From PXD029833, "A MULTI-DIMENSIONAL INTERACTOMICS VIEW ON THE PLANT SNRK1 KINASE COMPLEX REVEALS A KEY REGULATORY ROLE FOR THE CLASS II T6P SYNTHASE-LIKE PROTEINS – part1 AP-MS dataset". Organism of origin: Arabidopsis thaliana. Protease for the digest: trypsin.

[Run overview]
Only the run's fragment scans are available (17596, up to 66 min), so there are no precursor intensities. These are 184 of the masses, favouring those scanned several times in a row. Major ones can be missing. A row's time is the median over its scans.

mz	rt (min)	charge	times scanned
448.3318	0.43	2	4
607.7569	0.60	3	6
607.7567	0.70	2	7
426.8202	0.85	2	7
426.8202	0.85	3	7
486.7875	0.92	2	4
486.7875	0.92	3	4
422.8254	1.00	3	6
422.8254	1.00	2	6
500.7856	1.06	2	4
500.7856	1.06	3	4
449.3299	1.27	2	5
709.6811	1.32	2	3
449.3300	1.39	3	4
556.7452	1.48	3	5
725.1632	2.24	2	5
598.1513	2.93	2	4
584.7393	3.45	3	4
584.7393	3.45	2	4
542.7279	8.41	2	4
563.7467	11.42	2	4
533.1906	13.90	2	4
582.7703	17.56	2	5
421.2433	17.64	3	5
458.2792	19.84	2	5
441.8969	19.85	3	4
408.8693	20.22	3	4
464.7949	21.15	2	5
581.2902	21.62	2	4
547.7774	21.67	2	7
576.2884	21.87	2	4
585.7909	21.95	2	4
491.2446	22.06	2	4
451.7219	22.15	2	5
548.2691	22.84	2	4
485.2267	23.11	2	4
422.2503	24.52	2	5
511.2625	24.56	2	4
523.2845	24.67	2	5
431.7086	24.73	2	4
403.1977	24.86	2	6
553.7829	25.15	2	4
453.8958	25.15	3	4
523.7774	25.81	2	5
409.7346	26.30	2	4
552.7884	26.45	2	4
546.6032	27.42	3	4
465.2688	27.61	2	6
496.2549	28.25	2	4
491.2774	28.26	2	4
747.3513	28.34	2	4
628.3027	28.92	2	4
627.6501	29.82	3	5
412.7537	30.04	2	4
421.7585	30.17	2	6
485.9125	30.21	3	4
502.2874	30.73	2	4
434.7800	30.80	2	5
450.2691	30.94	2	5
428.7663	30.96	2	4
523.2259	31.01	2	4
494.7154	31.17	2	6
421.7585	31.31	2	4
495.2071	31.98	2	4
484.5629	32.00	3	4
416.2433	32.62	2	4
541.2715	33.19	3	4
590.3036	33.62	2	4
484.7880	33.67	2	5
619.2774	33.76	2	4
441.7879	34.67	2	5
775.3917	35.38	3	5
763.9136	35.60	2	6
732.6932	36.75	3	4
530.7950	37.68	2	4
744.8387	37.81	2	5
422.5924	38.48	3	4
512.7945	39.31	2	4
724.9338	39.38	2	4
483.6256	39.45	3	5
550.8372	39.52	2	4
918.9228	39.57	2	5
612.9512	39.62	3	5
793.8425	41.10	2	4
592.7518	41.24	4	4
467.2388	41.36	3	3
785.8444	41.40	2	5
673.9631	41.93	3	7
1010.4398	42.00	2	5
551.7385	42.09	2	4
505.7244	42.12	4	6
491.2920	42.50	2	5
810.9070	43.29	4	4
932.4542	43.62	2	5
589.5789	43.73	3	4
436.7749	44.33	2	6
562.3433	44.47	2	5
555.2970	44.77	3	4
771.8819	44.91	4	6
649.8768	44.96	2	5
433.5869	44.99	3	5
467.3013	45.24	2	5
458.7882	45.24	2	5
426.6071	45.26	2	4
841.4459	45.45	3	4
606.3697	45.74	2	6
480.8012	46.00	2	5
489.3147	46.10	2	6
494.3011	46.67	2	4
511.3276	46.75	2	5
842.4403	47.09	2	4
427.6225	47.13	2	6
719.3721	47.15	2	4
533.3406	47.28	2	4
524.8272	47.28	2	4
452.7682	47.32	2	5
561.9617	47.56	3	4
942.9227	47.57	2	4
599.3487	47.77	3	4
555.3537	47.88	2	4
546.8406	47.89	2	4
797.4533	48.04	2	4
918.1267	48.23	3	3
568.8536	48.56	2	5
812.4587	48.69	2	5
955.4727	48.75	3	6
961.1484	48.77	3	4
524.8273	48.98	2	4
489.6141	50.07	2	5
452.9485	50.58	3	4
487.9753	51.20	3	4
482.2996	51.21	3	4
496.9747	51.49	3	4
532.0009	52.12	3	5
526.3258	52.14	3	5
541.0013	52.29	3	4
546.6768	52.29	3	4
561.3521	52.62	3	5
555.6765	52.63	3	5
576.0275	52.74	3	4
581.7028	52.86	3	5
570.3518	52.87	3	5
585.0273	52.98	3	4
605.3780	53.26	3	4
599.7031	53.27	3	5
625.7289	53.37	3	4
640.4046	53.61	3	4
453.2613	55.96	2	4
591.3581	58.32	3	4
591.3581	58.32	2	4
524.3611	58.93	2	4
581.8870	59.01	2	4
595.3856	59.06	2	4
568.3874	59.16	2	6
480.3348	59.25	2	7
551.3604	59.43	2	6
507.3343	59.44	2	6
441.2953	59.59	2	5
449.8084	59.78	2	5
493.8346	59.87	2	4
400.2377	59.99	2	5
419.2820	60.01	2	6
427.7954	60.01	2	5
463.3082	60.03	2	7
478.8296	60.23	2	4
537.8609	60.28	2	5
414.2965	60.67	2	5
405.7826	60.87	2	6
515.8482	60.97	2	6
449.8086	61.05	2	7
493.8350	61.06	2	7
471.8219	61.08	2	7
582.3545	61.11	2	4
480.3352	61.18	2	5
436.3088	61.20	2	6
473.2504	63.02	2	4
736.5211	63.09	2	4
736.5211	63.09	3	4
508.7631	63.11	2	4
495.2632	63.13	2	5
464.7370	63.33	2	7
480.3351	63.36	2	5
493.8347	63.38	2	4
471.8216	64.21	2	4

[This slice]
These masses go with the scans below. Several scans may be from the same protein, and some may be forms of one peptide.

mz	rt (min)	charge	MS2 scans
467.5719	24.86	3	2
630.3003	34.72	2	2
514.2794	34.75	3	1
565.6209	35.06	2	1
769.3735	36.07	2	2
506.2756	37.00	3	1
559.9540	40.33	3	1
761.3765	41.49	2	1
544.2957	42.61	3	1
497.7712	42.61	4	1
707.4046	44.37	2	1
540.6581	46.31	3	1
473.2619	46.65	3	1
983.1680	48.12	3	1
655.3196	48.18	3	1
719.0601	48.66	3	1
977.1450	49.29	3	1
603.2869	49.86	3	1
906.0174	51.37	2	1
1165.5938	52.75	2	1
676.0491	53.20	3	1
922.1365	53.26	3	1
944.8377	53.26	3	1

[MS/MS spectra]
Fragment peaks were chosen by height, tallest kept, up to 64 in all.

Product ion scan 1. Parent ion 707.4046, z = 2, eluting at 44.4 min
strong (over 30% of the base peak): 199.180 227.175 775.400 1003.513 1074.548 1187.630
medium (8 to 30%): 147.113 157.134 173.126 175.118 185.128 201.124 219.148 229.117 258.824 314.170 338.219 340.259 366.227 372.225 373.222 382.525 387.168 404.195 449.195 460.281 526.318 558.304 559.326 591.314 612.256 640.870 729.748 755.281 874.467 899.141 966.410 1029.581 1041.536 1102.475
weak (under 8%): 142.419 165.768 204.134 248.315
Fragment annotation: y1 +K = 147.113, y4 +AIE = 460.281, y5 +M = 591.314, y7 +PS = 775.400, y8 +V = 874.467, y9 +E = 1003.513, y10 +A = 1074.548, y11 +I = 1187.630, b2 +IL = 227.175, b3 +I = 340.259, a2 = 199.180, int IA-CO = 157.134, int IA = 185.128, int EV-CO = 201.124, int EV = 229.117, int IAE = 314.170, int PSMA = 387.168
Match: ILIAEVPSMAIEK
ID confidence: 99%
From: hypothetical protein (AXX17_At1g53940, A0A384LJA0)

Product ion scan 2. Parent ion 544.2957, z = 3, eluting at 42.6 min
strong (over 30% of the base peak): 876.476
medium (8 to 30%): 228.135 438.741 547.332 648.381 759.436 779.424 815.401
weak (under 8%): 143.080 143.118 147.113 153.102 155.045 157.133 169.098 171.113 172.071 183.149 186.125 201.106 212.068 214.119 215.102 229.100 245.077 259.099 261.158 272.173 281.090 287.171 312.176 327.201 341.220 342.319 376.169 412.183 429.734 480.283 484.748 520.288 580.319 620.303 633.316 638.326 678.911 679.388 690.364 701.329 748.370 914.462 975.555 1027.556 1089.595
Fragment annotation: y1 +K = 147.113, y4 +FRP = 547.332, y5 +T = 648.381, y6 +M = 779.424, y7 +P = 876.476, y7++ = 438.741, y8 +V = 975.555, y9 +N = 1089.595, b2 +NG = 172.071, b3 +S = 259.099, y7-H2O++ = 429.734, b2-NH3 = 155.045, b5-NH3 = 412.183, b7-H2O = 638.326, int GL-CO = 143.118, int GL = 171.113, int NV-CO = 186.125, int PM-CO = 201.106, int NV = 214.119, int IN = 228.135, int PM = 229.100, int INV = 327.201, int LIN = 341.220, int PMTFR = 633.316
Match: NGSGLINVPMTFRPK
ID confidence: 99%
From: hypothetical protein (AT9943_LOCUS9383, A0A7G2EKA0)

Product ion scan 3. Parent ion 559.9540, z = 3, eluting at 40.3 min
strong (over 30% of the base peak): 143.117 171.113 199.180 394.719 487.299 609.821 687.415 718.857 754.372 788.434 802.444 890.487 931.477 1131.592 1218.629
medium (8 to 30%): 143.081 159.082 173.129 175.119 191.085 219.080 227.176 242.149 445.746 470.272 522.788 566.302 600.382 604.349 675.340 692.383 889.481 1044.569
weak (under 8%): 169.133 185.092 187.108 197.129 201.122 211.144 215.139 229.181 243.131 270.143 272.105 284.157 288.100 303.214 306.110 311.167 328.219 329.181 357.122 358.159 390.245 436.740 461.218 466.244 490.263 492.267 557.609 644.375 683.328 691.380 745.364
Fragment annotation: y1 +R = 175.119, y2 +K = 303.214, y3 +S = 390.245, y4 +P = 487.299, y5 +L = 600.382, y6 +S = 687.415, y7 +D = 802.444, y8 +E = 931.477, y8++ = 466.244, y9 +L = 1044.569, y9++ = 522.788, y10 +S = 1131.592, y10++ = 566.302, y11 +S = 1218.629, y11++ = 609.821, y12++ +M = 675.340, y13++ +S = 718.857, y14++ +A = 754.372, b2 +GL = 171.113, b3 +A = 242.149, b4 +S = 329.181, y4-NH3 = 470.272, y14-H2O++ = 745.364, b4-H2O = 311.167, a2 = 143.117, int SL-CO = 173.129, int PS = 185.092, int SM-CO = 191.085, int SL = 201.122, int LP = 211.144, int SM = 219.080, int SMS-H2O = 288.100, int SMS = 306.110, int LED = 358.159
Match: GLASMSSLEDSLPSKR
ID confidence: 99%
From: Protein OXIDATIVE STRESS 3 LIKE 4 (O3L4, Q8L9W8)

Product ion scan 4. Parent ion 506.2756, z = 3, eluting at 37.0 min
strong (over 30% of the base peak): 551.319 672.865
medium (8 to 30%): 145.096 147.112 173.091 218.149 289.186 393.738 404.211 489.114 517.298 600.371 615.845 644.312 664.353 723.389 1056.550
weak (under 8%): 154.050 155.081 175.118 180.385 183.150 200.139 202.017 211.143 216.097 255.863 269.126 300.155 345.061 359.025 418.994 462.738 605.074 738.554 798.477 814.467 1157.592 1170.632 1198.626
Fragment annotation: y1 +K = 147.112, y2 +A = 218.149, y3 +A = 289.186, y3++ = 145.096, y4 +D = 404.211, y5 +I = 517.298, y8 +PAL = 798.477, y10++ +FR = 551.319, y11++ +E = 615.845, y12++ +N = 672.865, y13++ +T = 723.389, b2 +AT = 173.091, y2-H2O = 200.139, y12-NH3++ = 664.353, b2-H2O = 155.081, b3-H2O = 269.126, int TN = 216.097, int IDA = 300.155
Match: ATNEFRPALIDAAK
ID confidence: 99%
From: Putative ankyrin (At2g03430, Q9ZQ79)

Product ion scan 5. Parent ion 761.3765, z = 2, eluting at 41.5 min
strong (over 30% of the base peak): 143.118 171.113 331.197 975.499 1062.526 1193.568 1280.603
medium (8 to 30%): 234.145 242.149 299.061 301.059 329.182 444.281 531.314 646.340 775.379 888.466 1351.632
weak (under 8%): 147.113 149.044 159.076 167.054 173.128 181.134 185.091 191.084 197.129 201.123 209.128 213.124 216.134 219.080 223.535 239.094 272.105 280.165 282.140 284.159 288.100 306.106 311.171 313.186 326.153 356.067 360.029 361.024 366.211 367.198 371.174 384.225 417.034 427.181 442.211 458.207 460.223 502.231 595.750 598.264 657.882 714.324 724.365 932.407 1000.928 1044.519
Relative to scan 3, this peptide measures about 156.10 Da lighter. Recurring here: scan 3's b2, b3 and b4. Shifted by that mass: scan 3's y2 to 147.113 (y1 here), y3 to 234.145 (y2 here), y4 to 331.197 (y3 here), y5 to 444.281 (y4 here), y6 to 531.314 (y5 here).
Fragment annotation: y1 +K = 147.113, y2 +S = 234.145, y3 +P = 331.197, y4 +L = 444.281, y5 +S = 531.314, y6 +D = 646.340, y7 +E = 775.379, y8 +L = 888.466, y9 +S = 975.499, y10 +S = 1062.526, y11 +M = 1193.568, y12 +S = 1280.603, y13 +A = 1351.632, b2 +GL = 171.113, b3 +A = 242.149, b4 +S = 329.182, b5 +M = 460.223, y2-H2O = 216.134, y3-H2O = 313.186, y10-H2O = 1044.519, b4-H2O = 311.171, b5-H2O = 442.211, a2 = 143.118, int AS = 159.076, int SL-CO = 173.128, int PS = 185.091, int SM-CO = 191.084, int SL = 201.123, int SM = 219.080
Match: GLASMSSLEDSLPSK
ID confidence: 99%
From: Protein OXIDATIVE STRESS 3 LIKE 4 (O3L4, Q8L9W8)

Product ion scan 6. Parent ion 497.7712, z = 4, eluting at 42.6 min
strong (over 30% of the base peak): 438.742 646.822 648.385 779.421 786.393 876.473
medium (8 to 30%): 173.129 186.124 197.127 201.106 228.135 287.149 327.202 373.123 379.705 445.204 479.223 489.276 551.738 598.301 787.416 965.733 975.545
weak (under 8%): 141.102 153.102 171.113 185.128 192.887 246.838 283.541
Relative to scan 2, the neutral mass is about 357.19 Da heavier. Shared peaks include scan 2's y5, y6, y7, y7++ and y8.
Fragment annotation: y5 = 648.385, y6 +M = 779.421, y7 +P = 876.473, y7++ = 438.742, y8 +V = 975.545, b8 = 786.393, int GL = 171.113, int VP = 197.127, int IN = 228.135, int INV = 327.202
Match: LDKN(+0.98)GSGLINVPMTFRPK
ID confidence: 85%
Other candidates: none of these [15%]
From: hypothetical protein (AT9943_LOCUS9383, A0A7G2EKA0)

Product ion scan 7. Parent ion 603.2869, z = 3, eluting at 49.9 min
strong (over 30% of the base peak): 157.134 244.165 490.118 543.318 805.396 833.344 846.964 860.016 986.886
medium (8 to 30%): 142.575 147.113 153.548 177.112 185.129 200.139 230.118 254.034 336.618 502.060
Fragment annotation: y1 +K = 147.113, y2 +P = 244.165, y5 +EGI = 543.318, y7 +MM = 805.396, b2 +AI = 185.129, a2 = 157.134
Match: AIEQMEMVAMMEGIPK
ID confidence: 90%
From: Mutator-like transposase (A0MEZ6)

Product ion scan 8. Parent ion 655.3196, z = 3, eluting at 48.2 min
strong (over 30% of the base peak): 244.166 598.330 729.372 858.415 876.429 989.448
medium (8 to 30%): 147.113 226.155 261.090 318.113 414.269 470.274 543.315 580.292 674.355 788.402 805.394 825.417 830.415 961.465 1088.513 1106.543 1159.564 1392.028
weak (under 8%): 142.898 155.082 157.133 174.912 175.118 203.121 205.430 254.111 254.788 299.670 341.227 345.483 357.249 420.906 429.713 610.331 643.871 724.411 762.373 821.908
Against scan 7, this peptide measures about 156.10 Da heavier. The peaks in common include that scan's y1, y2, y5 and y7. Moved by the same mass: scan 7's b2 to 341.227 (b3 here).
Fragment annotation: y1 +K = 147.113, y2 +P = 244.166, y3 +I = 357.249, y4 +G = 414.269, y5 +E = 543.315, y6 +M = 674.355, y7 +M = 805.394, y8 +A = 876.429, y10 +MV = 1106.543, b3 +RAI = 341.227, b4 +E = 470.274, b5 +Q = 598.330, b5++ = 299.670, b6 +M = 729.372, b7 +E = 858.415, b7++ = 429.713, b8 +M = 989.448, b9 +V = 1088.513, b10 +A = 1159.564, b10++ = 580.292, y2-H2O = 226.155, a7 = 830.415, a8 = 961.465, int ME = 261.090, int MEG = 318.113
Match: RAIEQMEMVAMMEGIPK
ID confidence: 99%
From: Mutator-like transposase (A0MEZ6)

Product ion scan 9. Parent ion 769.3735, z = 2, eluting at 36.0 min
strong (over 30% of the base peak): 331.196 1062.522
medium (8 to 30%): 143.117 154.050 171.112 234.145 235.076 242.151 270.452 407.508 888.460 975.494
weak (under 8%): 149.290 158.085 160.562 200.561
Against scan 5, this peptide measures about 15.99 Da heavier. Shared peaks include that scan's b2, b3, y2, y3, y8, y9 and y10.
Fragment annotation: y2 +SK = 234.145, y3 +P = 331.196, y8 = 888.460, y9 +S = 975.494, y10 +S = 1062.522, b2 +GL = 171.112, b3 +A = 242.151, a2 = 143.117
Match: GLASM(+15.99)SSLEDSLPSK
ID confidence: 99%
From: Protein OXIDATIVE STRESS 3 LIKE 4 (O3L4, Q8L9W8)

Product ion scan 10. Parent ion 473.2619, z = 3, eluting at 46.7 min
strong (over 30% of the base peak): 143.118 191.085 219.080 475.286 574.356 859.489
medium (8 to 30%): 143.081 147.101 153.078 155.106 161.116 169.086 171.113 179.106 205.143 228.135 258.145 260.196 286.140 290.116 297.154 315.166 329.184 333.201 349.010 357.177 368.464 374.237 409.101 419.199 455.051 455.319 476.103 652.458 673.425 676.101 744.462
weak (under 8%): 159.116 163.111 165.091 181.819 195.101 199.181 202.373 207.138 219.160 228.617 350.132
Fragment annotation: y2 +LK = 260.196, y3 +N = 374.237, y4 +T = 475.286, y5 +V = 574.356, y6 +V = 673.425, y7 +A = 744.462, y8 +D = 859.489, b2 +GI = 171.113, b3 +S = 258.145, a2 = 143.118, int SM-CO = 191.085, int SM = 219.080, int NL = 228.135, int AVD = 286.140, int SMA = 290.116, int VTN-H2O = 297.154, int VTN = 315.166, int TNL = 329.184, int AVDA = 357.177
Match: GISMAVDAVVTNLK
ID confidence: 99%
From: Chaperonin CPN60, mitochondrial (CPN60, P29197)

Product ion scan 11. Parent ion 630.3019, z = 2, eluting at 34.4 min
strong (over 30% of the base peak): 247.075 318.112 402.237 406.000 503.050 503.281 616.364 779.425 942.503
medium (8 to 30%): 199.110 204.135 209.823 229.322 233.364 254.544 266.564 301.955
Fragment annotation: y2 +GK = 204.135, y4 +PT = 402.237, y5 +T = 503.281, y6 +I = 616.364, y7 +Y = 779.425, y8 +Y = 942.503, b2 +MD = 247.075, b3 +A = 318.112
Match: MDAYYITPTGK
ID confidence: 99%
From: Methyl-CpG-binding domain-containing protein 1 (MBD1, Q5XEN5)

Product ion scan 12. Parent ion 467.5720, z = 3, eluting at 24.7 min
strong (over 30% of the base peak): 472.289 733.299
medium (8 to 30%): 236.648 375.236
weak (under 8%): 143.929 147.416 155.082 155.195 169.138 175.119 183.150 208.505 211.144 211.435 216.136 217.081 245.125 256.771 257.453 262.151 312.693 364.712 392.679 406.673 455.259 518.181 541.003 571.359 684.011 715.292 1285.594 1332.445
Fragment annotation: y1 +R = 175.119, y2 +S = 262.151, y3 +L = 375.236, y4 +P = 472.289, y4++ = 236.648, y5 +V = 571.359, b2 +SK = 216.136, b7 = 733.299, y2-NH3 = 245.125, y4-NH3 = 455.259, b7-H2O = 715.292, b8-H2O++ = 406.673, int GP = 155.082, int PL-CO = 183.150, int PL = 211.144, int TD = 217.081
Match: SKDETDGPVPLSR
ID confidence: 99%
From: Uncharacterized protein (AN1_LOCUS16360, A0A654FJB8)

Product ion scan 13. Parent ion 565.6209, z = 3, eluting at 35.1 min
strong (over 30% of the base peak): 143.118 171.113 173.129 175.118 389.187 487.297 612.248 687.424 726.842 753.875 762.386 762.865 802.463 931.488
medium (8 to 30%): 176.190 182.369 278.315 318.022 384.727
Fragment annotation: y1 +R = 175.118, y4 +PSK = 487.297, y6 +SL = 687.424, y8 +ED = 931.488, y13++ = 726.842, y14++ +A = 762.386, b2 +GL = 171.113, a2 = 143.118
Match: GLASM(+15.99)SSLEDSLPSKR as its M+1 isotope
ID confidence: 90%
From: Protein OXIDATIVE STRESS 3 LIKE 4 (O3L4, Q8L9W8)

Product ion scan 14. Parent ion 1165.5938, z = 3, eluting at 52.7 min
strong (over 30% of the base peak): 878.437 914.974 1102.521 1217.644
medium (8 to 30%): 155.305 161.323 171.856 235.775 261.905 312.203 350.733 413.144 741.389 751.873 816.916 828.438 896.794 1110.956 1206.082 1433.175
Fragment annotation: y8 = 878.437, y10 +SH = 1102.521, y14++ = 751.873, b7 = 741.389
Match: MNPLVSVLHLYDVANAPGVTADISHMDTSAVVR as its M+2 isotope
ID confidence: 60%
Other candidates: none of these [40%]
From: Malate dehydrogenase 1, peroxisomal (PMDH1, O82399), if the peptide is right

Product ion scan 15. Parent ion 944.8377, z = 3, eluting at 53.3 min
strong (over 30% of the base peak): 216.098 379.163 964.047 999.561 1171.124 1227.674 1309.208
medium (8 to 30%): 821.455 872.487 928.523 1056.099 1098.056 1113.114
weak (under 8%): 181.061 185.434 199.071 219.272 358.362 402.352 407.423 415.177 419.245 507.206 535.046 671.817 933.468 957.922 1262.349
Fragment annotation: y15++ = 821.455, y17++ +LT = 928.523, y18++ +A = 964.047, y19++ +A = 999.561, y20++ +I = 1056.099, y22++ +DD = 1171.124, y23++ +L = 1227.674, y24++ +Y = 1309.208, b2 +SQ = 216.098, b3 +Y = 379.163, b2-NH3 = 199.071, int YLDD = 507.206
Match: SQYLDDIAALTGATVIREEVGLQLEK
ID confidence: 90%
From: Chaperonin 60 subunit beta 3, chloroplastic (CPN60B3, C0Z361)

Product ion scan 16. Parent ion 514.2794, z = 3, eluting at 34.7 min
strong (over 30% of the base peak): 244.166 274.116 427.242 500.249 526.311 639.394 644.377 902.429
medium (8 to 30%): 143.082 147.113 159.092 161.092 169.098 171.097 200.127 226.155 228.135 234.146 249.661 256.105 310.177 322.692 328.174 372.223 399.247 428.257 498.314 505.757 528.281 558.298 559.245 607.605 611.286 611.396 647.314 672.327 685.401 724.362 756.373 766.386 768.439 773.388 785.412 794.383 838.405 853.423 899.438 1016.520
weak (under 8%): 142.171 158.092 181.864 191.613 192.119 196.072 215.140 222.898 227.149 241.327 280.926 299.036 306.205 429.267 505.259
Fragment annotation: y1 +K = 147.113, y2 +P = 244.166, y4 +GA = 372.223, y5 +W = 558.298, y7 +QS = 773.388, y8 +E = 902.429, b3 +GRN = 328.174, b4 +V = 427.242, b5 +V = 526.311, b6 +I = 639.394, b7 +E = 768.439, y2-H2O = 226.155, y7-NH3 = 756.373, a4 = 399.247, a5 = 498.314, a6 = 611.396, immonium W = 159.092
Match: GRNVVIEQSWGAPK
ID confidence: 99%
From: Chaperonin CPN60, mitochondrial (CPN60, P29197)

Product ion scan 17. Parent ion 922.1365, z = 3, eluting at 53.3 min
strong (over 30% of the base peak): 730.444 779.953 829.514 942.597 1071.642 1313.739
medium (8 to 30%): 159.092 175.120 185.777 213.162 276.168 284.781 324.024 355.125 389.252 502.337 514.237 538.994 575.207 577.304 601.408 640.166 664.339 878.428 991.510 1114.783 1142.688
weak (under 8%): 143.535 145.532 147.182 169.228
Fragment annotation: y1 +R = 175.120, y2 +T = 276.168, y3 +L = 389.252, y4 +L = 502.337, y5 +V = 601.408, y6 +E = 730.444, y7 +V = 829.514, y8 +L = 942.597, y9 +E = 1071.642, y10 +A = 1142.688, y12 +GN = 1313.739, int LV = 213.162, immonium W = 159.092
Match: DDEGWAPLHSAASIGNAELVEVLLTR as its M+1 isotope
ID confidence: 90%
From: Putative ankyrin (At2g03430, Q9ZQ79)

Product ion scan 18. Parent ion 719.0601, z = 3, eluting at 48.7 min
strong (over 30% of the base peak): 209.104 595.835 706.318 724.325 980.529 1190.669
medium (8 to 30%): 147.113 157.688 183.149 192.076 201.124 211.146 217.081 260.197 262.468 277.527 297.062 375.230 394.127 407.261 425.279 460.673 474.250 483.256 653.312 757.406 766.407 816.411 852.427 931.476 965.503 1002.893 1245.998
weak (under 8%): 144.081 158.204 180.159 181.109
Fragment annotation: y1 +K = 147.113, y2 +I = 260.197, y3 +D = 375.230, y5 +YD = 653.312, y6 +I = 766.407, y8 +TL = 980.529, y10 +PL = 1190.669, y10++ = 595.835, b2 +AH = 209.104, b7 = 724.325, b8 +K = 852.427, b9 +I = 965.503, b9++ = 483.256, b7-H2O = 706.318, b9-H2O++ = 474.250, a2 = 181.109, int IP-CO = 183.149, int TV = 201.124, int IP = 211.146, int YDD = 394.127, int IPLT = 425.279
Match: AHGEETVKIPLTLIYDDIK
ID confidence: 99%
From: hypothetical protein (AT9943_LOCUS9383, A0A7G2EKA0)

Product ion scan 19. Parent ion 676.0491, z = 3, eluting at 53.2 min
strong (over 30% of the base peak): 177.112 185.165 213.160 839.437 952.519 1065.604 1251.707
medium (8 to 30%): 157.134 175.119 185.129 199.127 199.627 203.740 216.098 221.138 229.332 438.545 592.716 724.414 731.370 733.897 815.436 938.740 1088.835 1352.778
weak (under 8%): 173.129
Fragment annotation: y1 +R = 175.119, y6 = 724.414, y7 +D = 839.437, y8 +I = 952.519, y9 +I = 1065.604, y11 +SV = 1251.707, y13++ +NT = 733.897, y14++ +Y = 815.436, b2 +VL = 213.160, a2 = 185.165, int IA-CO = 157.134, int IA = 185.129, int NT = 216.098
Match: VLIAYNTSVIIDEVLAHR
ID confidence: 99%
From: hypothetical protein (AXX17_At1g53940, A0A384LJA0)

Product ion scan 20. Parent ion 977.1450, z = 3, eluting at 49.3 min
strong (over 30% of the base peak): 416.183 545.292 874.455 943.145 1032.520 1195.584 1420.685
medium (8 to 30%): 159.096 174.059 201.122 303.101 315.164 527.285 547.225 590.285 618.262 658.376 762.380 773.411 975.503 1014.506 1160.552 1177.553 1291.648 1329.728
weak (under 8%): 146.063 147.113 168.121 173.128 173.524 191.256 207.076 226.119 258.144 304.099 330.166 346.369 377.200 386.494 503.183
Fragment annotation: y1 +K = 147.113, y3 +TE = 377.200, y5 +PA = 545.292, y6 +L = 658.376, y7 +D = 773.411, y8 +T = 874.455, y9 +T = 975.503, y10 +G = 1032.520, y11 +Y = 1195.584, b1 +(+42.01)-M = 174.059, b2 +E = 303.101, b3 +L = 416.183, b4 +M = 547.225, b5 +A = 618.262, b11 = 1291.648, b12 +E = 1420.685, y2-H2O = 258.144, y5-H2O = 527.285, y10-H2O = 1014.506, b10-H2O = 1160.552, a1 = 146.063, int SI-CO = 173.128, int SI = 201.122, int VSQ = 315.164, int SIE = 330.166
Match: (+42.01)-MELMAKPTFSIEVSQYGTTDLPATEK
ID confidence: 99%
From: Protein OXIDATIVE STRESS 3 LIKE 4 (O3L4, Q8L9W8)

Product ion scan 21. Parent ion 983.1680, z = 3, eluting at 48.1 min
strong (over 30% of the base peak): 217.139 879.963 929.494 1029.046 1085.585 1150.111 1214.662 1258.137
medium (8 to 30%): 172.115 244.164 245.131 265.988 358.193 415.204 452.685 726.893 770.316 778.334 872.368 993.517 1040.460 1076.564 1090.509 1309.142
Fragment annotation: y11 = 1214.662, y17++ = 879.963, y18++ +V = 929.494, y19++ +Q = 993.517, y20++ +A = 1029.046, y21++ +I = 1085.585, y22++ +E = 1150.111, y24++ +SE = 1258.137, b2 +MI = 245.131, b7 = 778.334, b10 +IAQ = 1090.509, b25++ = 1309.142, y21-H2O++ = 1076.564, b4-H2O = 415.204, a2 = 217.139
Match: MISTSEEIAQVGTISAN(+0.98)GEREIGELIAK
ID confidence: 85%
Other candidates: none of these [15%]
From: Chaperonin CPN60, mitochondrial (CPN60, P29197)

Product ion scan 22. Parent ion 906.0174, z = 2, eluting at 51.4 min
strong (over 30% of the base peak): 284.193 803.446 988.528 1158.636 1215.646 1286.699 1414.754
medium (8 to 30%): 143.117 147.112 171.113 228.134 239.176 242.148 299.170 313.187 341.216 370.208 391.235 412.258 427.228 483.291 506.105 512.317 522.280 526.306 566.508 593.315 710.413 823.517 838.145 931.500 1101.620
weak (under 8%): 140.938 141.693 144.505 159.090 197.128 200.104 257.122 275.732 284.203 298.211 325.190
Fragment annotation: y1 +K = 147.112, y3 +LM = 391.235, y4 +M = 522.280, y5 +A = 593.315, y7 +PL = 803.446, y8 +Q = 931.500, y9 +G = 988.528, y10 +I = 1101.620, y11 +G = 1158.636, y12 +G = 1215.646, y13 +A = 1286.699, y15 +GA = 1414.754, b2 +VA = 171.113, b3 +I = 284.193, b9 = 710.413, b10 +I = 823.517, a2 = 143.117, int GAA = 200.104, int GGI = 228.134, int LGA = 242.148, int GAAG = 257.122, int AIL = 298.211, int IGQ = 299.170, int LGAA = 313.187, int PLAML = 526.306
Match: VAILGAAGGIGQPLAMLMK
ID confidence: 99%
From: Malate dehydrogenase 1, peroxisomal (PMDH1, O82399)

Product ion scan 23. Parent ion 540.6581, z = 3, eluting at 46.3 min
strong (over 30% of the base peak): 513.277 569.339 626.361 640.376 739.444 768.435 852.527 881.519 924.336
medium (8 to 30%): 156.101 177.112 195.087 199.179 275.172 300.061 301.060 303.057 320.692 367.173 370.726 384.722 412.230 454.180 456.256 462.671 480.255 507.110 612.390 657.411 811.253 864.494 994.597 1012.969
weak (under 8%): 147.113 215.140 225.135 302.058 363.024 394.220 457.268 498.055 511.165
Fragment annotation: y1 +K = 147.113, y3 +GA = 275.172, y4 +H = 412.230, y5 +T = 513.277, y6 +L = 626.361, y7 +L = 739.444, y8 +L = 852.527, b4 = 456.256, b5 +I = 569.339, b6 +A = 640.376, b6++ = 320.692, b7 +Q = 768.435, b7++ = 384.722, b8 +L = 881.519, b9 +L = 994.597, y4-H2O = 394.220, b8-NH3 = 864.494, int HG = 195.087, int LT = 215.140, int THGA = 367.173
Match: GRLEIAQLLLTHGAK
ID confidence: 99%
From: Putative ankyrin (At2g03430, Q9ZQ79)

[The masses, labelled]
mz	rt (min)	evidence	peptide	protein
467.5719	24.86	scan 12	SKDETDGPVPLSR	Uncharacterized protein (A0A654FJB8)
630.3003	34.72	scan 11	MDAYYITPTGK	MBD1
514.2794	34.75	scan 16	GRNVVIEQSWGAPK	CPN60
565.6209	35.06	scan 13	GLASM(+15.99)SSLEDSLPSKR as its M+1 isotope	O3L4
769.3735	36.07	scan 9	GLASM(+15.99)SSLEDSLPSK	O3L4
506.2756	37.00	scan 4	ATNEFRPALIDAAK	Putative ankyrin (Q9ZQ79)
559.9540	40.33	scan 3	GLASMSSLEDSLPSKR	O3L4
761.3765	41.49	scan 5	GLASMSSLEDSLPSK	O3L4
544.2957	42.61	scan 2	NGSGLINVPMTFRPK	hypothetical protein (A0A7G2EKA0)
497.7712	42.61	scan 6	LDKN(+0.98)GSGLINVPMTFRPK	hypothetical protein (A0A7G2EKA0)
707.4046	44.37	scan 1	ILIAEVPSMAIEK	hypothetical protein (A0A384LJA0)
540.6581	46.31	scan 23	GRLEIAQLLLTHGAK	Putative ankyrin (Q9ZQ79)
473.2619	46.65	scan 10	GISMAVDAVVTNLK	CPN60
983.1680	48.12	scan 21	MISTSEEIAQVGTISAN(+0.98)GEREIGELIAK	CPN60
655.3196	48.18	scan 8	RAIEQMEMVAMMEGIPK	Mutator-like transposase (A0MEZ6)
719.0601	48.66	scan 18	AHGEETVKIPLTLIYDDIK	hypothetical protein (A0A7G2EKA0)
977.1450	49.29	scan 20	(+42.01)-MELMAKPTFSIEVSQYGTTDLPATEK	O3L4
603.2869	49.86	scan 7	AIEQMEMVAMMEGIPK	Mutator-like transposase (A0MEZ6)
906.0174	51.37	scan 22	VAILGAAGGIGQPLAMLMK	PMDH1
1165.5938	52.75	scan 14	MNPLVSVLHLYDVANAPGVTADISHMDTSAVVR as its M+2 isotope (uncertain)	PMDH1, if the peptide is right
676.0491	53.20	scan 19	VLIAYNTSVIIDEVLAHR	hypothetical protein (A0A384LJA0)
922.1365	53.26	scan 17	DDEGWAPLHSAASIGNAELVEVLLTR as its M+1 isotope	Putative ankyrin (Q9ZQ79)
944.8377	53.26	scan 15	SQYLDDIAALTGATVIREEVGLQLEK	CPN60B3

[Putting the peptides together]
- Scans 1 and 19: 2 peptides of hypothetical protein (AXX17_At1g53940, A0A384LJA0). These scans cover residues 104-134 of its 375 residues.
- Scans 2, 6 and 18: 3 peptides of hypothetical protein (AT9943_LOCUS9383, A0A7G2EKA0). These scans cover residues 128-146 and 252-269 of its 335 residues.
- Scans 3, 5, 9, 13 and 20: 3 peptides of Protein OXIDATIVE STRESS 3 LIKE 4 (O3L4, Q8L9W8). These scans cover residues 1-26 and 94-109 of its 240 residues.
- Scans 4, 17 and 23: 3 peptides of Putative ankyrin (At2g03430, Q9ZQ79). These scans cover residues 80-105, 127-141 and 229-242 of its 247 residues.
- Scans 7 and 8: 2 peptides of Mutator-like transposase (A0MEZ6). These scans cover residues 19-35 of its 133 residues.
- Scans 10, 16 and 21: 3 peptides of Chaperonin CPN60, mitochondrial (CPN60, P29197). These scans cover residues 65-78, 149-162 and 167-194 of its 577 residues.